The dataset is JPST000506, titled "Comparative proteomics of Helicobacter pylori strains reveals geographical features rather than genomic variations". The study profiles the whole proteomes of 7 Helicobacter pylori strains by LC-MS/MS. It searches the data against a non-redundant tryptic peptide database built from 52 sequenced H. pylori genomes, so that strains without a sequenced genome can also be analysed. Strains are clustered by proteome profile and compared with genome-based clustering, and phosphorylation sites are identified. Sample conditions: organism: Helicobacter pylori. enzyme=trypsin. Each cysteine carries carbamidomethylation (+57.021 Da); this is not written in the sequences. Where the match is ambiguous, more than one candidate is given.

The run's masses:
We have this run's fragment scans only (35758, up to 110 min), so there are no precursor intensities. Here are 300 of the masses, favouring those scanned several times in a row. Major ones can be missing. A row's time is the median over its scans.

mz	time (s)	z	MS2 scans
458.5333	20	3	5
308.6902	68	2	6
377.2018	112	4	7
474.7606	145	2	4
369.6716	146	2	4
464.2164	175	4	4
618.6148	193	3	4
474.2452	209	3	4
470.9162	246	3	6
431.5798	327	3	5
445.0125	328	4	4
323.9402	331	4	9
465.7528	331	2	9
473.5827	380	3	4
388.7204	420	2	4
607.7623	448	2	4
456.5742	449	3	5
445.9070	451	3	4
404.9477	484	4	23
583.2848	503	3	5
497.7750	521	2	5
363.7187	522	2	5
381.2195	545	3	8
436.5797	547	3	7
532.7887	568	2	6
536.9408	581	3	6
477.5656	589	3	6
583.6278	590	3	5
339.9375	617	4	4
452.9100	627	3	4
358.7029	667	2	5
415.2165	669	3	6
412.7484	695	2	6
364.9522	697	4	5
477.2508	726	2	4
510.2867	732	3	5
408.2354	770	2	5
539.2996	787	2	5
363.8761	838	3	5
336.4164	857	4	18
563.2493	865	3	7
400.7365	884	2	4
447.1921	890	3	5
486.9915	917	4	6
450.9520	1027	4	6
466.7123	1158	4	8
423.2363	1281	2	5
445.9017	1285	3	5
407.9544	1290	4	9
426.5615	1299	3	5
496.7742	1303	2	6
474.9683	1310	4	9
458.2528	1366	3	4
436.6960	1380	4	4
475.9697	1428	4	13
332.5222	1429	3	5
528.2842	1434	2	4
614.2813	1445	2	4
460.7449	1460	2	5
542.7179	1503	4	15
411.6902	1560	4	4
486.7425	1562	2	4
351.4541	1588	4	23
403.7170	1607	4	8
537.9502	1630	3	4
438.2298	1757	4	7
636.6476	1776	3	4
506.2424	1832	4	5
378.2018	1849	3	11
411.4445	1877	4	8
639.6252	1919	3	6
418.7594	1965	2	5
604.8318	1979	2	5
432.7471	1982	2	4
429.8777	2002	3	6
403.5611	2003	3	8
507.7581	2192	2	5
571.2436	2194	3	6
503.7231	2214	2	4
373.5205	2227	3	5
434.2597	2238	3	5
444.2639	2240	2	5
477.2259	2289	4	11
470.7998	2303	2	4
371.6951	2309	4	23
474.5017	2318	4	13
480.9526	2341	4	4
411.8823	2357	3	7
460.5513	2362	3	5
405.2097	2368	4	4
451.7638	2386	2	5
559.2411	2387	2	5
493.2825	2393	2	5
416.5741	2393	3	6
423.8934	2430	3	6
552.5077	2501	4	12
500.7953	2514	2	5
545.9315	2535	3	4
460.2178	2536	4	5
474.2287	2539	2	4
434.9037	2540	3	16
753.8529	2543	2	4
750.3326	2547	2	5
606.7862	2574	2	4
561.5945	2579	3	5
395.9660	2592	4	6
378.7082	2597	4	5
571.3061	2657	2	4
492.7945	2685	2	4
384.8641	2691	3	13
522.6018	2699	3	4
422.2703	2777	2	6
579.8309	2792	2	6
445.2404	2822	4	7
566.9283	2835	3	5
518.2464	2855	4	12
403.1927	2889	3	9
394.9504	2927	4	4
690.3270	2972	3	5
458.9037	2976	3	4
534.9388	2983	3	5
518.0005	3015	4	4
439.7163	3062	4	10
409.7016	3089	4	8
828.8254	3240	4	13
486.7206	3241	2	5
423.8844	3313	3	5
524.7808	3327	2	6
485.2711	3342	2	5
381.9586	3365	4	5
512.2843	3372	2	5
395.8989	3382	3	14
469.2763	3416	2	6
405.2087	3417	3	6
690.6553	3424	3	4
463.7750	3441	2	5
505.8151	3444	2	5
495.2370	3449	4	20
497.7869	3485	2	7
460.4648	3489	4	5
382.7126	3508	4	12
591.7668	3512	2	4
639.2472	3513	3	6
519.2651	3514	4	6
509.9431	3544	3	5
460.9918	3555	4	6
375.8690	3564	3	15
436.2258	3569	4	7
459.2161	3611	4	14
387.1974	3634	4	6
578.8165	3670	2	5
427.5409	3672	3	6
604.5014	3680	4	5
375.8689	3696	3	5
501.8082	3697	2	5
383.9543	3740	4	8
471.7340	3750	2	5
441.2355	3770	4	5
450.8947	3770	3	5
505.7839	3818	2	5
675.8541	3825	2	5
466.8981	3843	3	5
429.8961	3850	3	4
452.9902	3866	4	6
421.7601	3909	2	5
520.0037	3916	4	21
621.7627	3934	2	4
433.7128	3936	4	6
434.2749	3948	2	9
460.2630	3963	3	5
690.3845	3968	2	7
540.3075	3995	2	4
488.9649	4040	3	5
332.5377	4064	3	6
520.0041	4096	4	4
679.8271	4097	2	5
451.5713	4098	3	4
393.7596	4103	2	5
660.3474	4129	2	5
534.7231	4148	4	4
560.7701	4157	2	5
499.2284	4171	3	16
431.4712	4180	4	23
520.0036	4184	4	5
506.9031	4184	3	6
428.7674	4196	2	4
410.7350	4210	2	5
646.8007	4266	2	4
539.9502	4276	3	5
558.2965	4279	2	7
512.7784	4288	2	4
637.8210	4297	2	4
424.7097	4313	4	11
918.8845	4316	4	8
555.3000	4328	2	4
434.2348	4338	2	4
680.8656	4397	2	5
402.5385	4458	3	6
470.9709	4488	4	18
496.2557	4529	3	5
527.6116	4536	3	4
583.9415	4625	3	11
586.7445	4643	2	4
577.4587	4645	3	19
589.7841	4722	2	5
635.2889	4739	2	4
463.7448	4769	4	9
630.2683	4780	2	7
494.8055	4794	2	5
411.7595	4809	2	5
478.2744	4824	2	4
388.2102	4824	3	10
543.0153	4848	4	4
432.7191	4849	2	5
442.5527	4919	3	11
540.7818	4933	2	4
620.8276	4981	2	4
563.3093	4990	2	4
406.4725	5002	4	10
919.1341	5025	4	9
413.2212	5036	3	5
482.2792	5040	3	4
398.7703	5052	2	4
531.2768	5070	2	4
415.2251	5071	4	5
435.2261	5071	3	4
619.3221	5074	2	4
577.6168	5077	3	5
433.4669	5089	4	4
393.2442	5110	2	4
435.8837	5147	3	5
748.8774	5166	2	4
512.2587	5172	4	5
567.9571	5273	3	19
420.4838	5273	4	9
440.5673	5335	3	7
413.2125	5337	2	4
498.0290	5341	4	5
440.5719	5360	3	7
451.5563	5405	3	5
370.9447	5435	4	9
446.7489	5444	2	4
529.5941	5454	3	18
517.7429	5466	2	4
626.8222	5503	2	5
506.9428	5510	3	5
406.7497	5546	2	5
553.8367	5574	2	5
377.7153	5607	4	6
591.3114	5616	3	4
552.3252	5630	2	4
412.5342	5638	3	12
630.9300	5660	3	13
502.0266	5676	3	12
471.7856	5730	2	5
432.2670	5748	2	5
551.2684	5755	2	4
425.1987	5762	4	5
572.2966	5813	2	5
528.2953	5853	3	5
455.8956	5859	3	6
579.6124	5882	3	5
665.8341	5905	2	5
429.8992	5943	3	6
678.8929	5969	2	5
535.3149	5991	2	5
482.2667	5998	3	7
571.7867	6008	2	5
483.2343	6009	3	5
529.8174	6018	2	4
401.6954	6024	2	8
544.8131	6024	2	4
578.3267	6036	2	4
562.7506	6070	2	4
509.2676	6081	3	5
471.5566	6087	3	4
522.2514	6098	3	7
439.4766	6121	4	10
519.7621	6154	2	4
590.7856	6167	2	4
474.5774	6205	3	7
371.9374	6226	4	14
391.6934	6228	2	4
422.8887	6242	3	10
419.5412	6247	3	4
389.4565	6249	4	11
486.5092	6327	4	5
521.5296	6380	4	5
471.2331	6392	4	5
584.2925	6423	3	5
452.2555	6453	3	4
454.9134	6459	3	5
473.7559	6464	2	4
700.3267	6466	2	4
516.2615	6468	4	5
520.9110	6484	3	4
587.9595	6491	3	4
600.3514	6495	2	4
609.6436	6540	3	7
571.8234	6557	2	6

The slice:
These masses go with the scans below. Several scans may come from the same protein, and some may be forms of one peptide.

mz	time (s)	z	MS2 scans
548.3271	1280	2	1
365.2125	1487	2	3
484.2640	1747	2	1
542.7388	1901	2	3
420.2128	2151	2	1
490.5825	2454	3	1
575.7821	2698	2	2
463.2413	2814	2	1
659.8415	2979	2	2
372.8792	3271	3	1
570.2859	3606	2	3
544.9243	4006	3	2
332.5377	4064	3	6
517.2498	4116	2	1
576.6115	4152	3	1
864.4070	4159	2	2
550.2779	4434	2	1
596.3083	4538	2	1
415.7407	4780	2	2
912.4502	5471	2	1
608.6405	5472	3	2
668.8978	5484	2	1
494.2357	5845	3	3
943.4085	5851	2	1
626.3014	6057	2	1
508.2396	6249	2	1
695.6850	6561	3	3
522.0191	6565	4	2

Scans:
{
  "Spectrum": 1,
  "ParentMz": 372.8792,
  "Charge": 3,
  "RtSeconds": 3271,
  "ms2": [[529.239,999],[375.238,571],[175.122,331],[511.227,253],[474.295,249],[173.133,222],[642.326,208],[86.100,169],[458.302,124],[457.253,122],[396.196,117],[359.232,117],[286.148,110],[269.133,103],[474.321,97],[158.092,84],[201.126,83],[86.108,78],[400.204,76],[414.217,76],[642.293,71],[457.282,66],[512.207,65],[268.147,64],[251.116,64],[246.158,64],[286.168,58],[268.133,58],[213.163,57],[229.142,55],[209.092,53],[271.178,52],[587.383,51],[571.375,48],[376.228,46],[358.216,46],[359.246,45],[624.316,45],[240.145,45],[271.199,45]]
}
Assignment: ERQDLVSLR as its M+1 isotope
Estimated confidence: 99%
What each peak is: 158.092 -> y1-NH3, 175.122 -> y1, 201.126 -> int SL, 213.163 -> int LV, 229.142 -> y4-NH3²⁺, 268.147 -> b2-H2O, 271.178 -> y2-NH3, 286.148 -> b2, 358.216 -> y3-NH3, 375.238 -> y3, 396.196 -> b3-H2O, 414.217 -> b3, 457.282 -> y4-NH3, 474.295 -> y4, 511.227 -> b4-H2O, 512.207 -> b4-NH3, 529.239 -> b4, 587.383 -> y5, 624.316 -> b5-H2O, 642.326 -> b5

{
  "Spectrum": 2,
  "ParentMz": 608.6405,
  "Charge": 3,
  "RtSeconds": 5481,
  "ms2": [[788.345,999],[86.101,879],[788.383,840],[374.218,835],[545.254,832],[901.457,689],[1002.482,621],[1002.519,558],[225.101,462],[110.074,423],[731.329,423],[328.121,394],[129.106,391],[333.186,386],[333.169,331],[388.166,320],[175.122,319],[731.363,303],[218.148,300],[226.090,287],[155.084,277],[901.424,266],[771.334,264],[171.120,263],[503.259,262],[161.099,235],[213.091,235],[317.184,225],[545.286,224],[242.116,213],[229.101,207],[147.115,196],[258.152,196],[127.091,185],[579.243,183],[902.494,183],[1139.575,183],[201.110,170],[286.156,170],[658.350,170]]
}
Assignment: IGVGPSSSHTIGPMEAGAR
Estimated confidence: 90%
What each peak is: 110.074 -> imm(H), 175.122 -> y1, 242.116 -> int GPS, 286.156 -> y3-NH3, 374.218 -> y4, 503.259 -> y5, 731.363 -> y7, 788.383 -> y8, 901.457 -> y9, 1002.519 -> y10, 1139.575 -> y11

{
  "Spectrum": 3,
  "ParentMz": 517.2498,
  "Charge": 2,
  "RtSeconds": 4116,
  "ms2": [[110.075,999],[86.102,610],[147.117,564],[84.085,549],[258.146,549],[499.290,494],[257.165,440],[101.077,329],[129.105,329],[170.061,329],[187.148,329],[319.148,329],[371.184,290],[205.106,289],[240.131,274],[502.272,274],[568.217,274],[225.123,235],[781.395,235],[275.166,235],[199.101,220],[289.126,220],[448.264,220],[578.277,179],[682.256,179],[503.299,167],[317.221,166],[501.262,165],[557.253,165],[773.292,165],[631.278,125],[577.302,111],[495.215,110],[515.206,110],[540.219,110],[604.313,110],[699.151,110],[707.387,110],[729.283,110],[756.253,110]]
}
Assignment: HNGFEMGLK as its M+1 isotope
Estimated confidence: 55%
Alternatives: HN(+0.98)GFEMGLK, probability 30%
What each peak is for the leading candidate: 317.221 -> y3, 448.264 -> y4, 568.217 -> b5-NH3, 577.302 -> y5, 773.292 -> b7, 781.395 -> y7

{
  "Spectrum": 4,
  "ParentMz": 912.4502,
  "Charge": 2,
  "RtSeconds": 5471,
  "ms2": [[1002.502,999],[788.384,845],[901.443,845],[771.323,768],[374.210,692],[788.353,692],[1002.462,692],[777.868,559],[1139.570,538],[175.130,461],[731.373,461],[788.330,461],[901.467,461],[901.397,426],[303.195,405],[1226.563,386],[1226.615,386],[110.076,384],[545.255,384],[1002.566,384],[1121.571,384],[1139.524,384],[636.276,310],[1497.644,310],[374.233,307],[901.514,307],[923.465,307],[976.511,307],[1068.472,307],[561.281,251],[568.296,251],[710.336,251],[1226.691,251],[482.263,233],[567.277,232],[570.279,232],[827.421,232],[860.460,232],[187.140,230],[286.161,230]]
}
The same neutral mass as scan 2, at another charge and at about the same time. The peaks in common include scan 2's y4, y8, y9, y10 and y11.
Assignment: IGVGPSSSHTIGPMEAGAR
Estimated confidence: 90%
What each peak is: 374.210 -> y4, 561.281 -> y11-H2O²⁺, 570.279 -> y11²⁺, 777.868 -> y16²⁺, 788.384 -> y8, 827.421 -> y17²⁺, 901.467 -> y9, 923.465 -> b10, 1002.502 -> y10, 1121.571 -> y11-H2O, 1139.570 -> y11, 1226.615 -> y12

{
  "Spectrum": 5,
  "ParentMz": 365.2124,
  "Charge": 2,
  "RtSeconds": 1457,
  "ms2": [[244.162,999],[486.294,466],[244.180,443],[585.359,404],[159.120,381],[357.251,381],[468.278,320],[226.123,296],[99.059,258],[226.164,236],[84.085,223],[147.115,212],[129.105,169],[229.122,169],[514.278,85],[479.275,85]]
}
Assignment: GSVELPK
Estimated confidence: 99%
What each peak is: 147.115 -> y1, 244.162 -> y2, 357.251 -> y3, 468.278 -> y4-H2O, 486.294 -> y4, 585.359 -> y5

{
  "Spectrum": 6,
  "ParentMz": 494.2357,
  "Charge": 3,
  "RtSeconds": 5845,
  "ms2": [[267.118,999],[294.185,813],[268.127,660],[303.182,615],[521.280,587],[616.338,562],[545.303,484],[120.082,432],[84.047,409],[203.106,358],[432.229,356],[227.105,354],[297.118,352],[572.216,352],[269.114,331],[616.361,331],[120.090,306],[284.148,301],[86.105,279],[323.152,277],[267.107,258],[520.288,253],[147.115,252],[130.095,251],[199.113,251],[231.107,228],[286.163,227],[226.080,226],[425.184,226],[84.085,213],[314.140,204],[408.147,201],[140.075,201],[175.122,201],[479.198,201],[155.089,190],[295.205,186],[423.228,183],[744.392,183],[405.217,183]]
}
Assignment: EANQM(+15.99)FQALEQR
Estimated confidence: 90%
What each peak is: 120.082 -> imm(F), 175.122 -> y1, 297.118 -> b3-H2O, 303.182 -> y2, 425.184 -> b4-H2O, 545.303 -> y4, 572.216 -> b5-H2O, 616.338 -> y5, 744.392 -> y6

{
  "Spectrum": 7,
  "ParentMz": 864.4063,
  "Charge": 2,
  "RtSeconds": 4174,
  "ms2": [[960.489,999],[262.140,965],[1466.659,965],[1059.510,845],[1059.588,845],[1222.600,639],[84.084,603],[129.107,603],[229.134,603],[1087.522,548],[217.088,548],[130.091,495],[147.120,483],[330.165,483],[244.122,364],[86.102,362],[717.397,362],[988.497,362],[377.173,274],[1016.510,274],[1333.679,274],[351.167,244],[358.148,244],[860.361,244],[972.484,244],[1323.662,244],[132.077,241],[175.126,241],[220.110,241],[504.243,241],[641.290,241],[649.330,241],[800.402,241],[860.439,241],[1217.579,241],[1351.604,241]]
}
Assignment: SELYRPNQVYTDDK
Estimated confidence: 99%
What each peak is: 217.088 -> b2, 262.140 -> y2, 330.165 -> b3, 377.173 -> y3, 641.290 -> y5, 649.330 -> b5, 860.439 -> b7, 988.497 -> b8, 1217.579 -> y10-H2O, 1333.679 -> b11-H2O

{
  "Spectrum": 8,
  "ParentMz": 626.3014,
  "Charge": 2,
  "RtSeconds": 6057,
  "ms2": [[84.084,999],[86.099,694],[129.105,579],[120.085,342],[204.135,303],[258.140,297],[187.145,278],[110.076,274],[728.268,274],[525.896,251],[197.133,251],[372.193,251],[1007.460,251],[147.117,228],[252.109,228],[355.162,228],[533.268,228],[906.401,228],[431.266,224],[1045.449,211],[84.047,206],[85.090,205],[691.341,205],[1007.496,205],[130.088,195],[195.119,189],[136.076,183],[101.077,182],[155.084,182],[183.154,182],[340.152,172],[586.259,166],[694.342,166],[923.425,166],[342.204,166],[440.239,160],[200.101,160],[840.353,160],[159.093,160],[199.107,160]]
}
Assignment: FPTSQASAWEK
Estimated confidence: 90%
What each peak is: 130.088 -> y1-NH3, 159.093 -> imm(W), 258.140 -> y2-H2O, 533.268 -> y4, 691.341 -> y6, 1007.496 -> y9

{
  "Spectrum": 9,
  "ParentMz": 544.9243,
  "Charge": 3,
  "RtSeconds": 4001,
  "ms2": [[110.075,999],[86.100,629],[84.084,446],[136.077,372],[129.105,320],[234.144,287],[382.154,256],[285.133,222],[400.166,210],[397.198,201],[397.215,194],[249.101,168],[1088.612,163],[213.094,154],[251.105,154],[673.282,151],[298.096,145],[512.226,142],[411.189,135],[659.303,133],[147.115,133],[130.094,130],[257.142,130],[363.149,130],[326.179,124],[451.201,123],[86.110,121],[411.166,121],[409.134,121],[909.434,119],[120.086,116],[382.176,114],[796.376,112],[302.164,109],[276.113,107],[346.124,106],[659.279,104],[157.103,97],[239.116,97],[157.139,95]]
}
Assignment: LANQHCIHFDYSK
Estimated confidence: 99%
What each peak is: 136.077 -> imm(Y), 147.115 -> y1, 234.144 -> y2, 397.215 -> y3, 451.201 -> int ANQH, 512.226 -> y4, 659.279 -> y10-NH3²⁺, 659.303 -> y5, 796.376 -> y6, 909.434 -> y7

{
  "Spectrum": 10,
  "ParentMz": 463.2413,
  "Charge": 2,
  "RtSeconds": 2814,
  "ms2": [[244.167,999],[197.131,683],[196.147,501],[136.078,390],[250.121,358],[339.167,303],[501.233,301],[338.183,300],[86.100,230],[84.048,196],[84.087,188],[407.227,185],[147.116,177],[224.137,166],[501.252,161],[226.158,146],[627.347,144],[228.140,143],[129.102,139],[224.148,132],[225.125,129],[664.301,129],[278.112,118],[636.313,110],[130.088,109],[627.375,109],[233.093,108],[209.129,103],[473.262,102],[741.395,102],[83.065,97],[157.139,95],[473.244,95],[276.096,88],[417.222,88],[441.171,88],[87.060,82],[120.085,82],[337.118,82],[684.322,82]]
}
Assignment: QLNYYPK
Estimated confidence: 95%
What each peak is: 129.102 -> y1-H2O, 130.088 -> y1-NH3, 136.078 -> imm(Y), 224.137 -> b2-H2O, 225.125 -> b2-NH3, 244.167 -> y2, 338.183 -> b3-H2O, 339.167 -> b3-NH3, 407.227 -> y3, 501.252 -> b4-H2O, 664.301 -> b5-H2O, 684.322 -> y5

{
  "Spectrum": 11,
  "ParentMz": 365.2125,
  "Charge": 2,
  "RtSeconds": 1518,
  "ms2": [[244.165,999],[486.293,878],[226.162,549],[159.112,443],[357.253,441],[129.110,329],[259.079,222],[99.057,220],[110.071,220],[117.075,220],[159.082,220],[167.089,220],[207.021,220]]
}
Same precursor as scan 5. Recurring here: that scan's y2, y3 and y4.
Assignment: GSVELPK
Estimated confidence: 98%
What each peak is: 244.165 -> y2, 357.253 -> y3, 486.293 -> y4

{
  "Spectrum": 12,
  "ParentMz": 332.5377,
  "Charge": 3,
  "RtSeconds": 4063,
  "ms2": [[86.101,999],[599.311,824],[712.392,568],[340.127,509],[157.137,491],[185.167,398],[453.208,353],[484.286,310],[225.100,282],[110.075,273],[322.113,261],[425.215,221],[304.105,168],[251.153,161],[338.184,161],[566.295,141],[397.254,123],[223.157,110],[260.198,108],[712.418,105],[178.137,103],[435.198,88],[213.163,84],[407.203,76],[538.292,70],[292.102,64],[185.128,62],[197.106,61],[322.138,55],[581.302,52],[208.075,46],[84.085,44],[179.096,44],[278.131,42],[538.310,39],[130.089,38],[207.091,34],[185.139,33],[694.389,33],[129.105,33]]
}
Assignment: AIVLDSHLK
Estimated confidence: 99%
What each peak is: 185.128 -> b2, 260.198 -> y2, 322.113 -> int DSH-H2O, 338.184 -> int SHL, 340.127 -> int DSH, 397.254 -> y3, 453.208 -> int LDSH, 484.286 -> y4, 581.302 -> y5-H2O, 599.311 -> y5, 694.389 -> y6-H2O, 712.392 -> y6

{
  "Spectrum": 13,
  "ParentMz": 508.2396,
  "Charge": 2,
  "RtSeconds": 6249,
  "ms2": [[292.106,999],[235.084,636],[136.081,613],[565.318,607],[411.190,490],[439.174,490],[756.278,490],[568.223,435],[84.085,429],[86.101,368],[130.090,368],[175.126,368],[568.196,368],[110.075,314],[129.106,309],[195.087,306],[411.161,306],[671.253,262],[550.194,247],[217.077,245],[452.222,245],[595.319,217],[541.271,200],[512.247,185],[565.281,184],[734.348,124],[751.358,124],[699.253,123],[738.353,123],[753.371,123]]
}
Assignment: HN(-17.03)GFEMGLK
Estimated confidence: 55%
What each peak is: 235.084 -> b2, 292.106 -> b3, 439.174 -> b4, 568.223 -> b5, 699.253 -> b6, 756.278 -> b7

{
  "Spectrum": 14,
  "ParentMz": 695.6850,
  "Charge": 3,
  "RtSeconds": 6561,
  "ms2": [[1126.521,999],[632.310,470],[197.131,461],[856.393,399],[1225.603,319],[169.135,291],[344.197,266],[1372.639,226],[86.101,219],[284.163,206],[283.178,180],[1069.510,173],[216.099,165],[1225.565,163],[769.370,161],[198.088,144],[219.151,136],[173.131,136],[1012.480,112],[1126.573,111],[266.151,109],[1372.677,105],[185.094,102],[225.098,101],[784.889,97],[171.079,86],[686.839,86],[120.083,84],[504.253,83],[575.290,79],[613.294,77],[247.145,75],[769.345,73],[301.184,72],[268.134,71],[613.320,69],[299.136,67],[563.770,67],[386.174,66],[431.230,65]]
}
Assignment: AGSITSPVFVGGGVSHGATNNR
Estimated confidence: 99%
What each peak is: 120.083 -> imm(F), 198.088 -> b3-H2O, 216.099 -> b3, 225.098 -> int SH, 247.145 -> int VF, 344.197 -> int PVF, 386.174 -> y3-NH3, 431.230 -> int SPVF, 504.253 -> y4, 563.770 -> y12²⁺, 575.290 -> y5, 613.294 -> y13²⁺, 632.310 -> y6, 686.839 -> y14²⁺, 769.370 -> y7, 784.889 -> y16²⁺, 856.393 -> y8, 1012.480 -> y10, 1069.510 -> y11, 1126.521 -> y12, 1225.603 -> y13, 1372.677 -> y14

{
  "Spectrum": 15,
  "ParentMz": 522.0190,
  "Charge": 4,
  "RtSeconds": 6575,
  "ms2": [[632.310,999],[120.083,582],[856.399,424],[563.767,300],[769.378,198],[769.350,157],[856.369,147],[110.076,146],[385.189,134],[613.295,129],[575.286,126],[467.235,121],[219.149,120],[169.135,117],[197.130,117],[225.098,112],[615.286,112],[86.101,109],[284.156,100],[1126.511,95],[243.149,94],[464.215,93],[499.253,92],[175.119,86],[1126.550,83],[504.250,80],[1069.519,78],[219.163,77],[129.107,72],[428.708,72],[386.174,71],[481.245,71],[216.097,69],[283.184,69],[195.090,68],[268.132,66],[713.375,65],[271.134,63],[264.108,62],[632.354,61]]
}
Same neutral mass as scan 14, at another charge and at about the same time. The peaks in common include scan 14's y4, y5, y6, y7, y8, y11, y12²⁺ and y13²⁺.
Assignment: AGSITSPVFVGGGVSHGATNNR
Estimated confidence: 99%
What each peak is: 120.083 -> imm(F), 169.135 -> int PV-CO, 175.119 -> y1, 197.130 -> int PV, 216.097 -> b3, 225.098 -> int SH, 385.189 -> y7²⁺, 386.174 -> y3-NH3, 428.708 -> y8²⁺, 499.253 -> b6-H2O, 504.250 -> y4, 563.767 -> y12²⁺, 575.286 -> y5, 613.295 -> y13²⁺, 615.286 -> y6-NH3, 632.310 -> y6, 713.375 -> b8, 769.378 -> y7, 856.399 -> y8, 1069.519 -> y11, 1126.550 -> y12

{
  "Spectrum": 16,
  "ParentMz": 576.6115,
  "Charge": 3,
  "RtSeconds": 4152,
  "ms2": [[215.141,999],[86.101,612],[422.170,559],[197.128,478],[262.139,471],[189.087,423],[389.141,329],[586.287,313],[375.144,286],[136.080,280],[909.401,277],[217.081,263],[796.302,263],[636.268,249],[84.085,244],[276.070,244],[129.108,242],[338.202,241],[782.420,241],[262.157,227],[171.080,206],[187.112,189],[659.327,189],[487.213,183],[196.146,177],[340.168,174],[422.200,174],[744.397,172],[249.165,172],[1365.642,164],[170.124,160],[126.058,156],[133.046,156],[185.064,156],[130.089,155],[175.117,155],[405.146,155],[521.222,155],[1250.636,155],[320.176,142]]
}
Assignment: SELYRPNQVYTDDK
Estimated confidence: 90%
What each peak is: 189.087 -> y3²⁺, 217.081 -> b2, 262.139 -> y2, 422.200 -> b7-NH3²⁺, 1250.636 -> b10

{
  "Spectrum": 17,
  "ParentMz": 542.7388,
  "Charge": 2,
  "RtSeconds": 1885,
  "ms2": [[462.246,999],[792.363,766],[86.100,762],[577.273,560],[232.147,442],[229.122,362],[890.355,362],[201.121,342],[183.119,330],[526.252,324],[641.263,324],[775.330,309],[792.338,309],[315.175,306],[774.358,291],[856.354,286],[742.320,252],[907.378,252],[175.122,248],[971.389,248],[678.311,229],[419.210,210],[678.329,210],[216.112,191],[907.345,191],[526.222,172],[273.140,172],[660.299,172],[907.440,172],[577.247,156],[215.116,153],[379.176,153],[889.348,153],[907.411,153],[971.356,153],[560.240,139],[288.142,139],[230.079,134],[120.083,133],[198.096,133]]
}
Assignment: LDNTDFM(+15.99)GR
Estimated confidence: 99%
What each peak is: 120.083 -> imm(F), 175.122 -> y1, 201.121 -> a2, 215.116 -> y2-NH3, 229.122 -> b2, 315.175 -> y3-CH4SO, 379.176 -> y3, 462.246 -> y4-CH4SO, 526.252 -> y4, 577.273 -> y5-CH4SO, 641.263 -> y5, 742.320 -> y6, 792.363 -> y7-CH4SO, 856.354 -> y7, 971.389 -> y8

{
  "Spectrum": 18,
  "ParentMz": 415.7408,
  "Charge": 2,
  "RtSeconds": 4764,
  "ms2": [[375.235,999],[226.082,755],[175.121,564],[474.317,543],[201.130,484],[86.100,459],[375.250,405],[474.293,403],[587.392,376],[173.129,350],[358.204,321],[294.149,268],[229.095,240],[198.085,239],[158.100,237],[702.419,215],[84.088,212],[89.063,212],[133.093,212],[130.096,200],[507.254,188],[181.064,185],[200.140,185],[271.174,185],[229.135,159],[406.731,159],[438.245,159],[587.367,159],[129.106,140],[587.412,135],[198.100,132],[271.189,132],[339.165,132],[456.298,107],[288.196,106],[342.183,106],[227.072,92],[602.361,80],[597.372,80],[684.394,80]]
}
Assignment: QDLVSLR
Estimated confidence: 90%
What each peak is: 175.121 -> y1, 226.082 -> b2-H2O, 271.174 -> y2-NH3, 339.165 -> b3-H2O, 358.204 -> y3-NH3, 375.235 -> y3, 406.731 -> p-H2O²⁺, 456.298 -> y4-H2O, 587.392 -> y5, 684.394 -> y6-H2O, 702.419 -> y6

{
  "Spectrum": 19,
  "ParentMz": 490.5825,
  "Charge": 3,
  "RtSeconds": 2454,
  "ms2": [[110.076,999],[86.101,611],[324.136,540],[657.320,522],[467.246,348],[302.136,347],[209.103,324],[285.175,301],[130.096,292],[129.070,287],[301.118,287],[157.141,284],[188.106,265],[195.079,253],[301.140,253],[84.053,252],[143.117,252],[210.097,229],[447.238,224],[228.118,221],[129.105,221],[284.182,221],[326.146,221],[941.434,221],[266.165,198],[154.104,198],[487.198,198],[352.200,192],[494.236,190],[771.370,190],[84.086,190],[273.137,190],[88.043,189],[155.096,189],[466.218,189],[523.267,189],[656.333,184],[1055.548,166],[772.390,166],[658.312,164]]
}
Assignment: unassigned

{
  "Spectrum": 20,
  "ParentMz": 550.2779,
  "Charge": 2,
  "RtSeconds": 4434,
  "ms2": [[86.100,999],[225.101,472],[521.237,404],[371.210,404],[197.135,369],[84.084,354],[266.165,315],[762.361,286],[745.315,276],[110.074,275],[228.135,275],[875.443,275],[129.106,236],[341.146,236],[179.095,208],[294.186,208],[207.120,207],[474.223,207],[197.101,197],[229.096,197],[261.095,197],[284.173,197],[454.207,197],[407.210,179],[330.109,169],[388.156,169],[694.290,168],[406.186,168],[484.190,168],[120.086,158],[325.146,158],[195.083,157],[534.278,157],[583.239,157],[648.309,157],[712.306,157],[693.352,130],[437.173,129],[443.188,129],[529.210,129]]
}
Assignment: (-17.03)-QILNNYSHK
Estimated confidence: 99%
What each peak is: 86.100 -> imm(L/I), 110.074 -> imm(H), 266.165 -> y2-H2O, 284.173 -> y2, 371.210 -> y3, 534.278 -> y4, 648.309 -> y5, 745.315 -> y6-NH3, 762.361 -> y6, 875.443 -> y7

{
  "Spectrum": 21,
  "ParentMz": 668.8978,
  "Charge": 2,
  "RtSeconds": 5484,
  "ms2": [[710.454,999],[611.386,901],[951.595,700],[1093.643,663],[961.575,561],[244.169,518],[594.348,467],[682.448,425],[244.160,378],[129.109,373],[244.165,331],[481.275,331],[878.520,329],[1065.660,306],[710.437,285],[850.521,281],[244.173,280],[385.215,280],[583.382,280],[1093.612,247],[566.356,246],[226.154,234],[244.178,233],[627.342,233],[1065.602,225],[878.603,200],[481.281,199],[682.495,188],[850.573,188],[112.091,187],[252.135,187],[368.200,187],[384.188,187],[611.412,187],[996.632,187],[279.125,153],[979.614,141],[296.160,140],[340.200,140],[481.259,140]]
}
Assignment: RVELLVPATNPK
Estimated confidence: 90%
What each peak is: 226.154 -> y2-H2O, 244.165 -> y2, 340.200 -> y3-H2O, 384.188 -> int PATN, 385.215 -> b3, 481.275 -> b4-NH3, 611.386 -> b5, 627.342 -> y6, 710.454 -> b6, 961.575 -> b9-H2O, 1093.643 -> b10

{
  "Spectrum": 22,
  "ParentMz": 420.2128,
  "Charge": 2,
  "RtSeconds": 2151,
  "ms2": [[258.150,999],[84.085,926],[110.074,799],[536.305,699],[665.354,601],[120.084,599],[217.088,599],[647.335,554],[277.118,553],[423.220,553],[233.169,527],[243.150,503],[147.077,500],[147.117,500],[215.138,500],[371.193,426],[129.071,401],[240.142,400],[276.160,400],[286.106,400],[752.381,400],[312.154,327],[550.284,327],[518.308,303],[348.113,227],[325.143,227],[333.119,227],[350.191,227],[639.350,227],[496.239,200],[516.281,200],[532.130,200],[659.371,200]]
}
Assignment: SSELFEK
Estimated confidence: 99%
What each peak is: 120.084 -> imm(F), 147.077 -> a2, 258.150 -> y2-H2O, 276.160 -> y2, 286.106 -> b3-H2O, 423.220 -> y3, 536.305 -> y4, 647.335 -> y5-H2O, 665.354 -> y5, 752.381 -> y6

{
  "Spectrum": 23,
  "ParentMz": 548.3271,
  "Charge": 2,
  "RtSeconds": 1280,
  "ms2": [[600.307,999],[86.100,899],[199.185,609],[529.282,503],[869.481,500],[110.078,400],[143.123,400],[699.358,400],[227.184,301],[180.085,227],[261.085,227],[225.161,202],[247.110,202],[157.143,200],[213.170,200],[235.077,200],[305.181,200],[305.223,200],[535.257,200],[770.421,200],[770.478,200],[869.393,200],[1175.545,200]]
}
Assignment: LIVAVAHSSAK
Estimated confidence: 99%
What each peak is: 305.181 -> y3, 600.307 -> y6, 869.481 -> y9

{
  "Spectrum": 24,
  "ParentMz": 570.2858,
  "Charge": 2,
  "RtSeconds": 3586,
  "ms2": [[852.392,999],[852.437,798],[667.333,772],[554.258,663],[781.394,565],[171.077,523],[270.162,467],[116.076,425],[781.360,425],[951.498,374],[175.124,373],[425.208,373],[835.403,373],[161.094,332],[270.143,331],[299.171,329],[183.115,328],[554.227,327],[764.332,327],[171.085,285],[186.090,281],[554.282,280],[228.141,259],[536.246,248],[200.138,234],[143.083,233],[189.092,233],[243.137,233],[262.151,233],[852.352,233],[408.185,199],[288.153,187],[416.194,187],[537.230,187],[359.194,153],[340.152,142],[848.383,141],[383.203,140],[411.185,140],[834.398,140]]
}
Assignment: STVANLEYSR
Estimated confidence: 99%
What each peak is: 161.094 -> a2, 171.077 -> b2-H2O, 186.090 -> int AN, 262.151 -> y2, 270.143 -> b3-H2O, 288.153 -> b3, 299.171 -> int ANL, 359.194 -> b4, 408.185 -> y3-NH3, 425.208 -> y3, 536.246 -> y4-H2O, 537.230 -> y4-NH3, 554.258 -> y4, 667.333 -> y5, 781.394 -> y6, 834.398 -> y7-H2O, 835.403 -> y7-NH3, 852.437 -> y7, 951.498 -> y8

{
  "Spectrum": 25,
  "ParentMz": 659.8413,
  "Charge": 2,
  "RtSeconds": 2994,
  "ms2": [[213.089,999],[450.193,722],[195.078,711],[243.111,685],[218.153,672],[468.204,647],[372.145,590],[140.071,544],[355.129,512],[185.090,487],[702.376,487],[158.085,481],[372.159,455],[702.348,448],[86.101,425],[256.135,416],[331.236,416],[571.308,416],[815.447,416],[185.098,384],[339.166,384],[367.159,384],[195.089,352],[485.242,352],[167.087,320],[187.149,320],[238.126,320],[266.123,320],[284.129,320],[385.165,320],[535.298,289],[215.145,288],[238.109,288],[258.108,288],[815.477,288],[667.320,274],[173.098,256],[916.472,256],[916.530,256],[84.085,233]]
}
Assignment: ETATTINQEIAK
Estimated confidence: 90%
What each peak is: 213.089 -> b2-H2O, 218.153 -> y2, 284.129 -> b3-H2O, 331.236 -> y3, 385.165 -> b4-H2O, 571.308 -> y5-NH3, 702.376 -> y6, 815.477 -> y7

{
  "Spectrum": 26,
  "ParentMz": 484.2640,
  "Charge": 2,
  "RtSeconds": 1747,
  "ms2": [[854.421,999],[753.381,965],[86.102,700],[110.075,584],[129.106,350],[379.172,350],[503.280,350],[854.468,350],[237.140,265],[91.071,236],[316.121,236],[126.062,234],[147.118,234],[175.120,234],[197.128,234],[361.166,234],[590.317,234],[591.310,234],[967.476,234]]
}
Assignment: ITYSQVTR
Estimated confidence: 98%
What each peak is: 175.120 -> y1, 197.128 -> b2-H2O, 590.317 -> y5, 753.381 -> y6, 854.421 -> y7

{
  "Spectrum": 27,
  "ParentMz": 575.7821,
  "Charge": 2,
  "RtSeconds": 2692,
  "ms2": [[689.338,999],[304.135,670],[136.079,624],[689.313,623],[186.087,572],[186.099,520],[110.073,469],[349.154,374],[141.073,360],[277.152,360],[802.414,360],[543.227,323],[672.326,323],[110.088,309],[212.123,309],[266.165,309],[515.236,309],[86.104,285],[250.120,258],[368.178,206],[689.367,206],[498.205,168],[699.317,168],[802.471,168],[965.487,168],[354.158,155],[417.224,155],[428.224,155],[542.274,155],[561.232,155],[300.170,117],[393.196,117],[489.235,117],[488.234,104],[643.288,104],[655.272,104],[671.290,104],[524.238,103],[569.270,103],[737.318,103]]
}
Assignment: ANYIFNSGHK
Estimated confidence: 99%
What each peak is: 110.073 -> imm(H), 186.087 -> b2, 349.154 -> b3, 393.196 -> y7-NH3²⁺, 428.224 -> y4, 542.274 -> y5, 689.338 -> y6, 802.414 -> y7, 965.487 -> y8

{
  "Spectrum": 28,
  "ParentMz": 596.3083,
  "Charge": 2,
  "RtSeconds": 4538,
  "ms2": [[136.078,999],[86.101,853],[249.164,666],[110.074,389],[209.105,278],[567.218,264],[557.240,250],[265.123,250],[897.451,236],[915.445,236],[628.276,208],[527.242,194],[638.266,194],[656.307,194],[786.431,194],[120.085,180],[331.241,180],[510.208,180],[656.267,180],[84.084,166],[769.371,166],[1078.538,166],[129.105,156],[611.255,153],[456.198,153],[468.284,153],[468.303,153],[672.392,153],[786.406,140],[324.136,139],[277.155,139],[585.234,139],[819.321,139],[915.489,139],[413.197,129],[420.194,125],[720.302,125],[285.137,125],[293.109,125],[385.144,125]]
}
Assignment: IYENGFHALK
Estimated confidence: 99%
What each peak is: 110.074 -> imm(H), 136.078 -> imm(Y), 249.164 -> a2, 277.155 -> b2, 331.241 -> y3, 413.197 -> int GFHA, 468.284 -> y4, 672.392 -> y6, 786.431 -> y7, 897.451 -> y8-H2O, 915.489 -> y8, 1078.538 -> y9

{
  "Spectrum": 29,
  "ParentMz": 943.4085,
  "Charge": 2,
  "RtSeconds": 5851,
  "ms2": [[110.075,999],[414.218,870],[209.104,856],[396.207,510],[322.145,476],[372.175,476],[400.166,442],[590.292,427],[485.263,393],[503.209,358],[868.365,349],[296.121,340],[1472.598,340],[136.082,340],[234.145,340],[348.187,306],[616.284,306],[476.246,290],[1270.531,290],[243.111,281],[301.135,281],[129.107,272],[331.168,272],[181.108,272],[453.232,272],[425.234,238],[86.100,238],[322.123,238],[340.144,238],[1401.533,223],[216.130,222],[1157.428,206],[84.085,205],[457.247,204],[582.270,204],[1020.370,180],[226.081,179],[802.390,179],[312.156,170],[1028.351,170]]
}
Assignment: IYHAMLECYDNGANSK
Estimated confidence: 90%
What each peak is: 234.145 -> y2, 340.144 -> int HAM, 348.187 -> y3, 396.207 -> b3-H2O, 414.218 -> b3, 476.246 -> y5, 503.209 -> int YHAM, 590.292 -> y6, 616.284 -> b5, 868.365 -> y8, 1270.531 -> y11, 1472.598 -> y13

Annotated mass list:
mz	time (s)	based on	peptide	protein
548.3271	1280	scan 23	LIVAVAHSSAK	coaD
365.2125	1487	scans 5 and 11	GSVELPK	rplD
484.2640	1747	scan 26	ITYSQVTR	TonB-dependent receptor (A0A1W0VMK4)
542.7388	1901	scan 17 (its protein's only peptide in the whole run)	LDNTDFM(+15.99)GR	RNA-binding protein (A0AB74KNA1) (rests on one peptide)
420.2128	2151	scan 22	SSELFEK	coaD
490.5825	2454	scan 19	no label	-
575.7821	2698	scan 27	ANYIFNSGHK	TolC family protein (A0ABD4B4D6)
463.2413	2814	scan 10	QLNYYPK	TolC family protein (A0ABD4B4D6)
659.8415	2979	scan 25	ETATTINQEIAK	TolC family protein (A0ABD4B4D6)
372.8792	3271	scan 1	ERQDLVSLR as its M+1 isotope	TolC family protein (A0ABD4B4D6)
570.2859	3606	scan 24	STVANLEYSR	TolC family protein (A0ABD4B4D6)
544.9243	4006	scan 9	LANQHCIHFDYSK	a variant or close relative of sdaA
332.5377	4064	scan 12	AIVLDSHLK	rplD
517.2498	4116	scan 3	HNGFEMGLK as its M+1 isotope (uncertain)	hopJ
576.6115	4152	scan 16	SELYRPNQVYTDDK	TonB-dependent receptor (A0A1W0VMK4)
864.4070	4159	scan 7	SELYRPNQVYTDDK	TonB-dependent receptor (A0A1W0VMK4)
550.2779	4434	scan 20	(-17.03)-QILNNYSHK	TolC family protein (A0ABD4B4D6)
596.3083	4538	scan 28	IYENGFHALK	metN
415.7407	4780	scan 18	QDLVSLR	TolC family protein (A0ABD4B4D6)
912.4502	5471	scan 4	IGVGPSSSHTIGPMEAGAR	sdaA
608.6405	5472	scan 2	IGVGPSSSHTIGPMEAGAR	sdaA
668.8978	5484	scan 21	RVELLVPATNPK	a variant or close relative of ppk
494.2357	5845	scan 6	EANQM(+15.99)FQALEQR	rplD
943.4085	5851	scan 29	IYHAMLECYDNGANSK	sdaA
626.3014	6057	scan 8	FPTSQASAWEK	a variant or close relative of TonB-dependent receptor (A0A1W0VMK4)
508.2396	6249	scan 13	HN(-17.03)GFEMGLK (uncertain)	hopJ, if the peptide is right
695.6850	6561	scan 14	AGSITSPVFVGGGVSHGATNNR	rplD
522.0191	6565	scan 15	AGSITSPVFVGGGVSHGATNNR	rplD

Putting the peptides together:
- Scans 1, 10, 18, 20, 24, 25 and 27: 7 peptides of TolC family protein (AM496_06450, A0ABD4B4D6). These scans cover residues 32-40, 64-75, 176-185, 290-298, 310-316 and 462-471 of its 477 residues.
- Scans 2, 4, 9 and 29: 3 peptides of L-serine dehydratase (sdaA, P56072) or of its close relatives.
- Scans 5, 6, 11, 12, 14 and 15: 4 peptides of Large ribosomal subunit protein uL4 (rplD, P56032). These scans cover residues 4-12, 15-21, 73-94 and 145-156 of its 215 residues.
- Scans 7, 8, 16 and 26: 3 peptides of TonB-dependent receptor (C2R92_07710, A0A1W0VMK4) or of its close relatives.
- Scans 22 and 23: 2 peptides of Phosphopantetheine adenylyltransferase (coaD, O26010). These scans cover residues 25-42 of its 157 residues.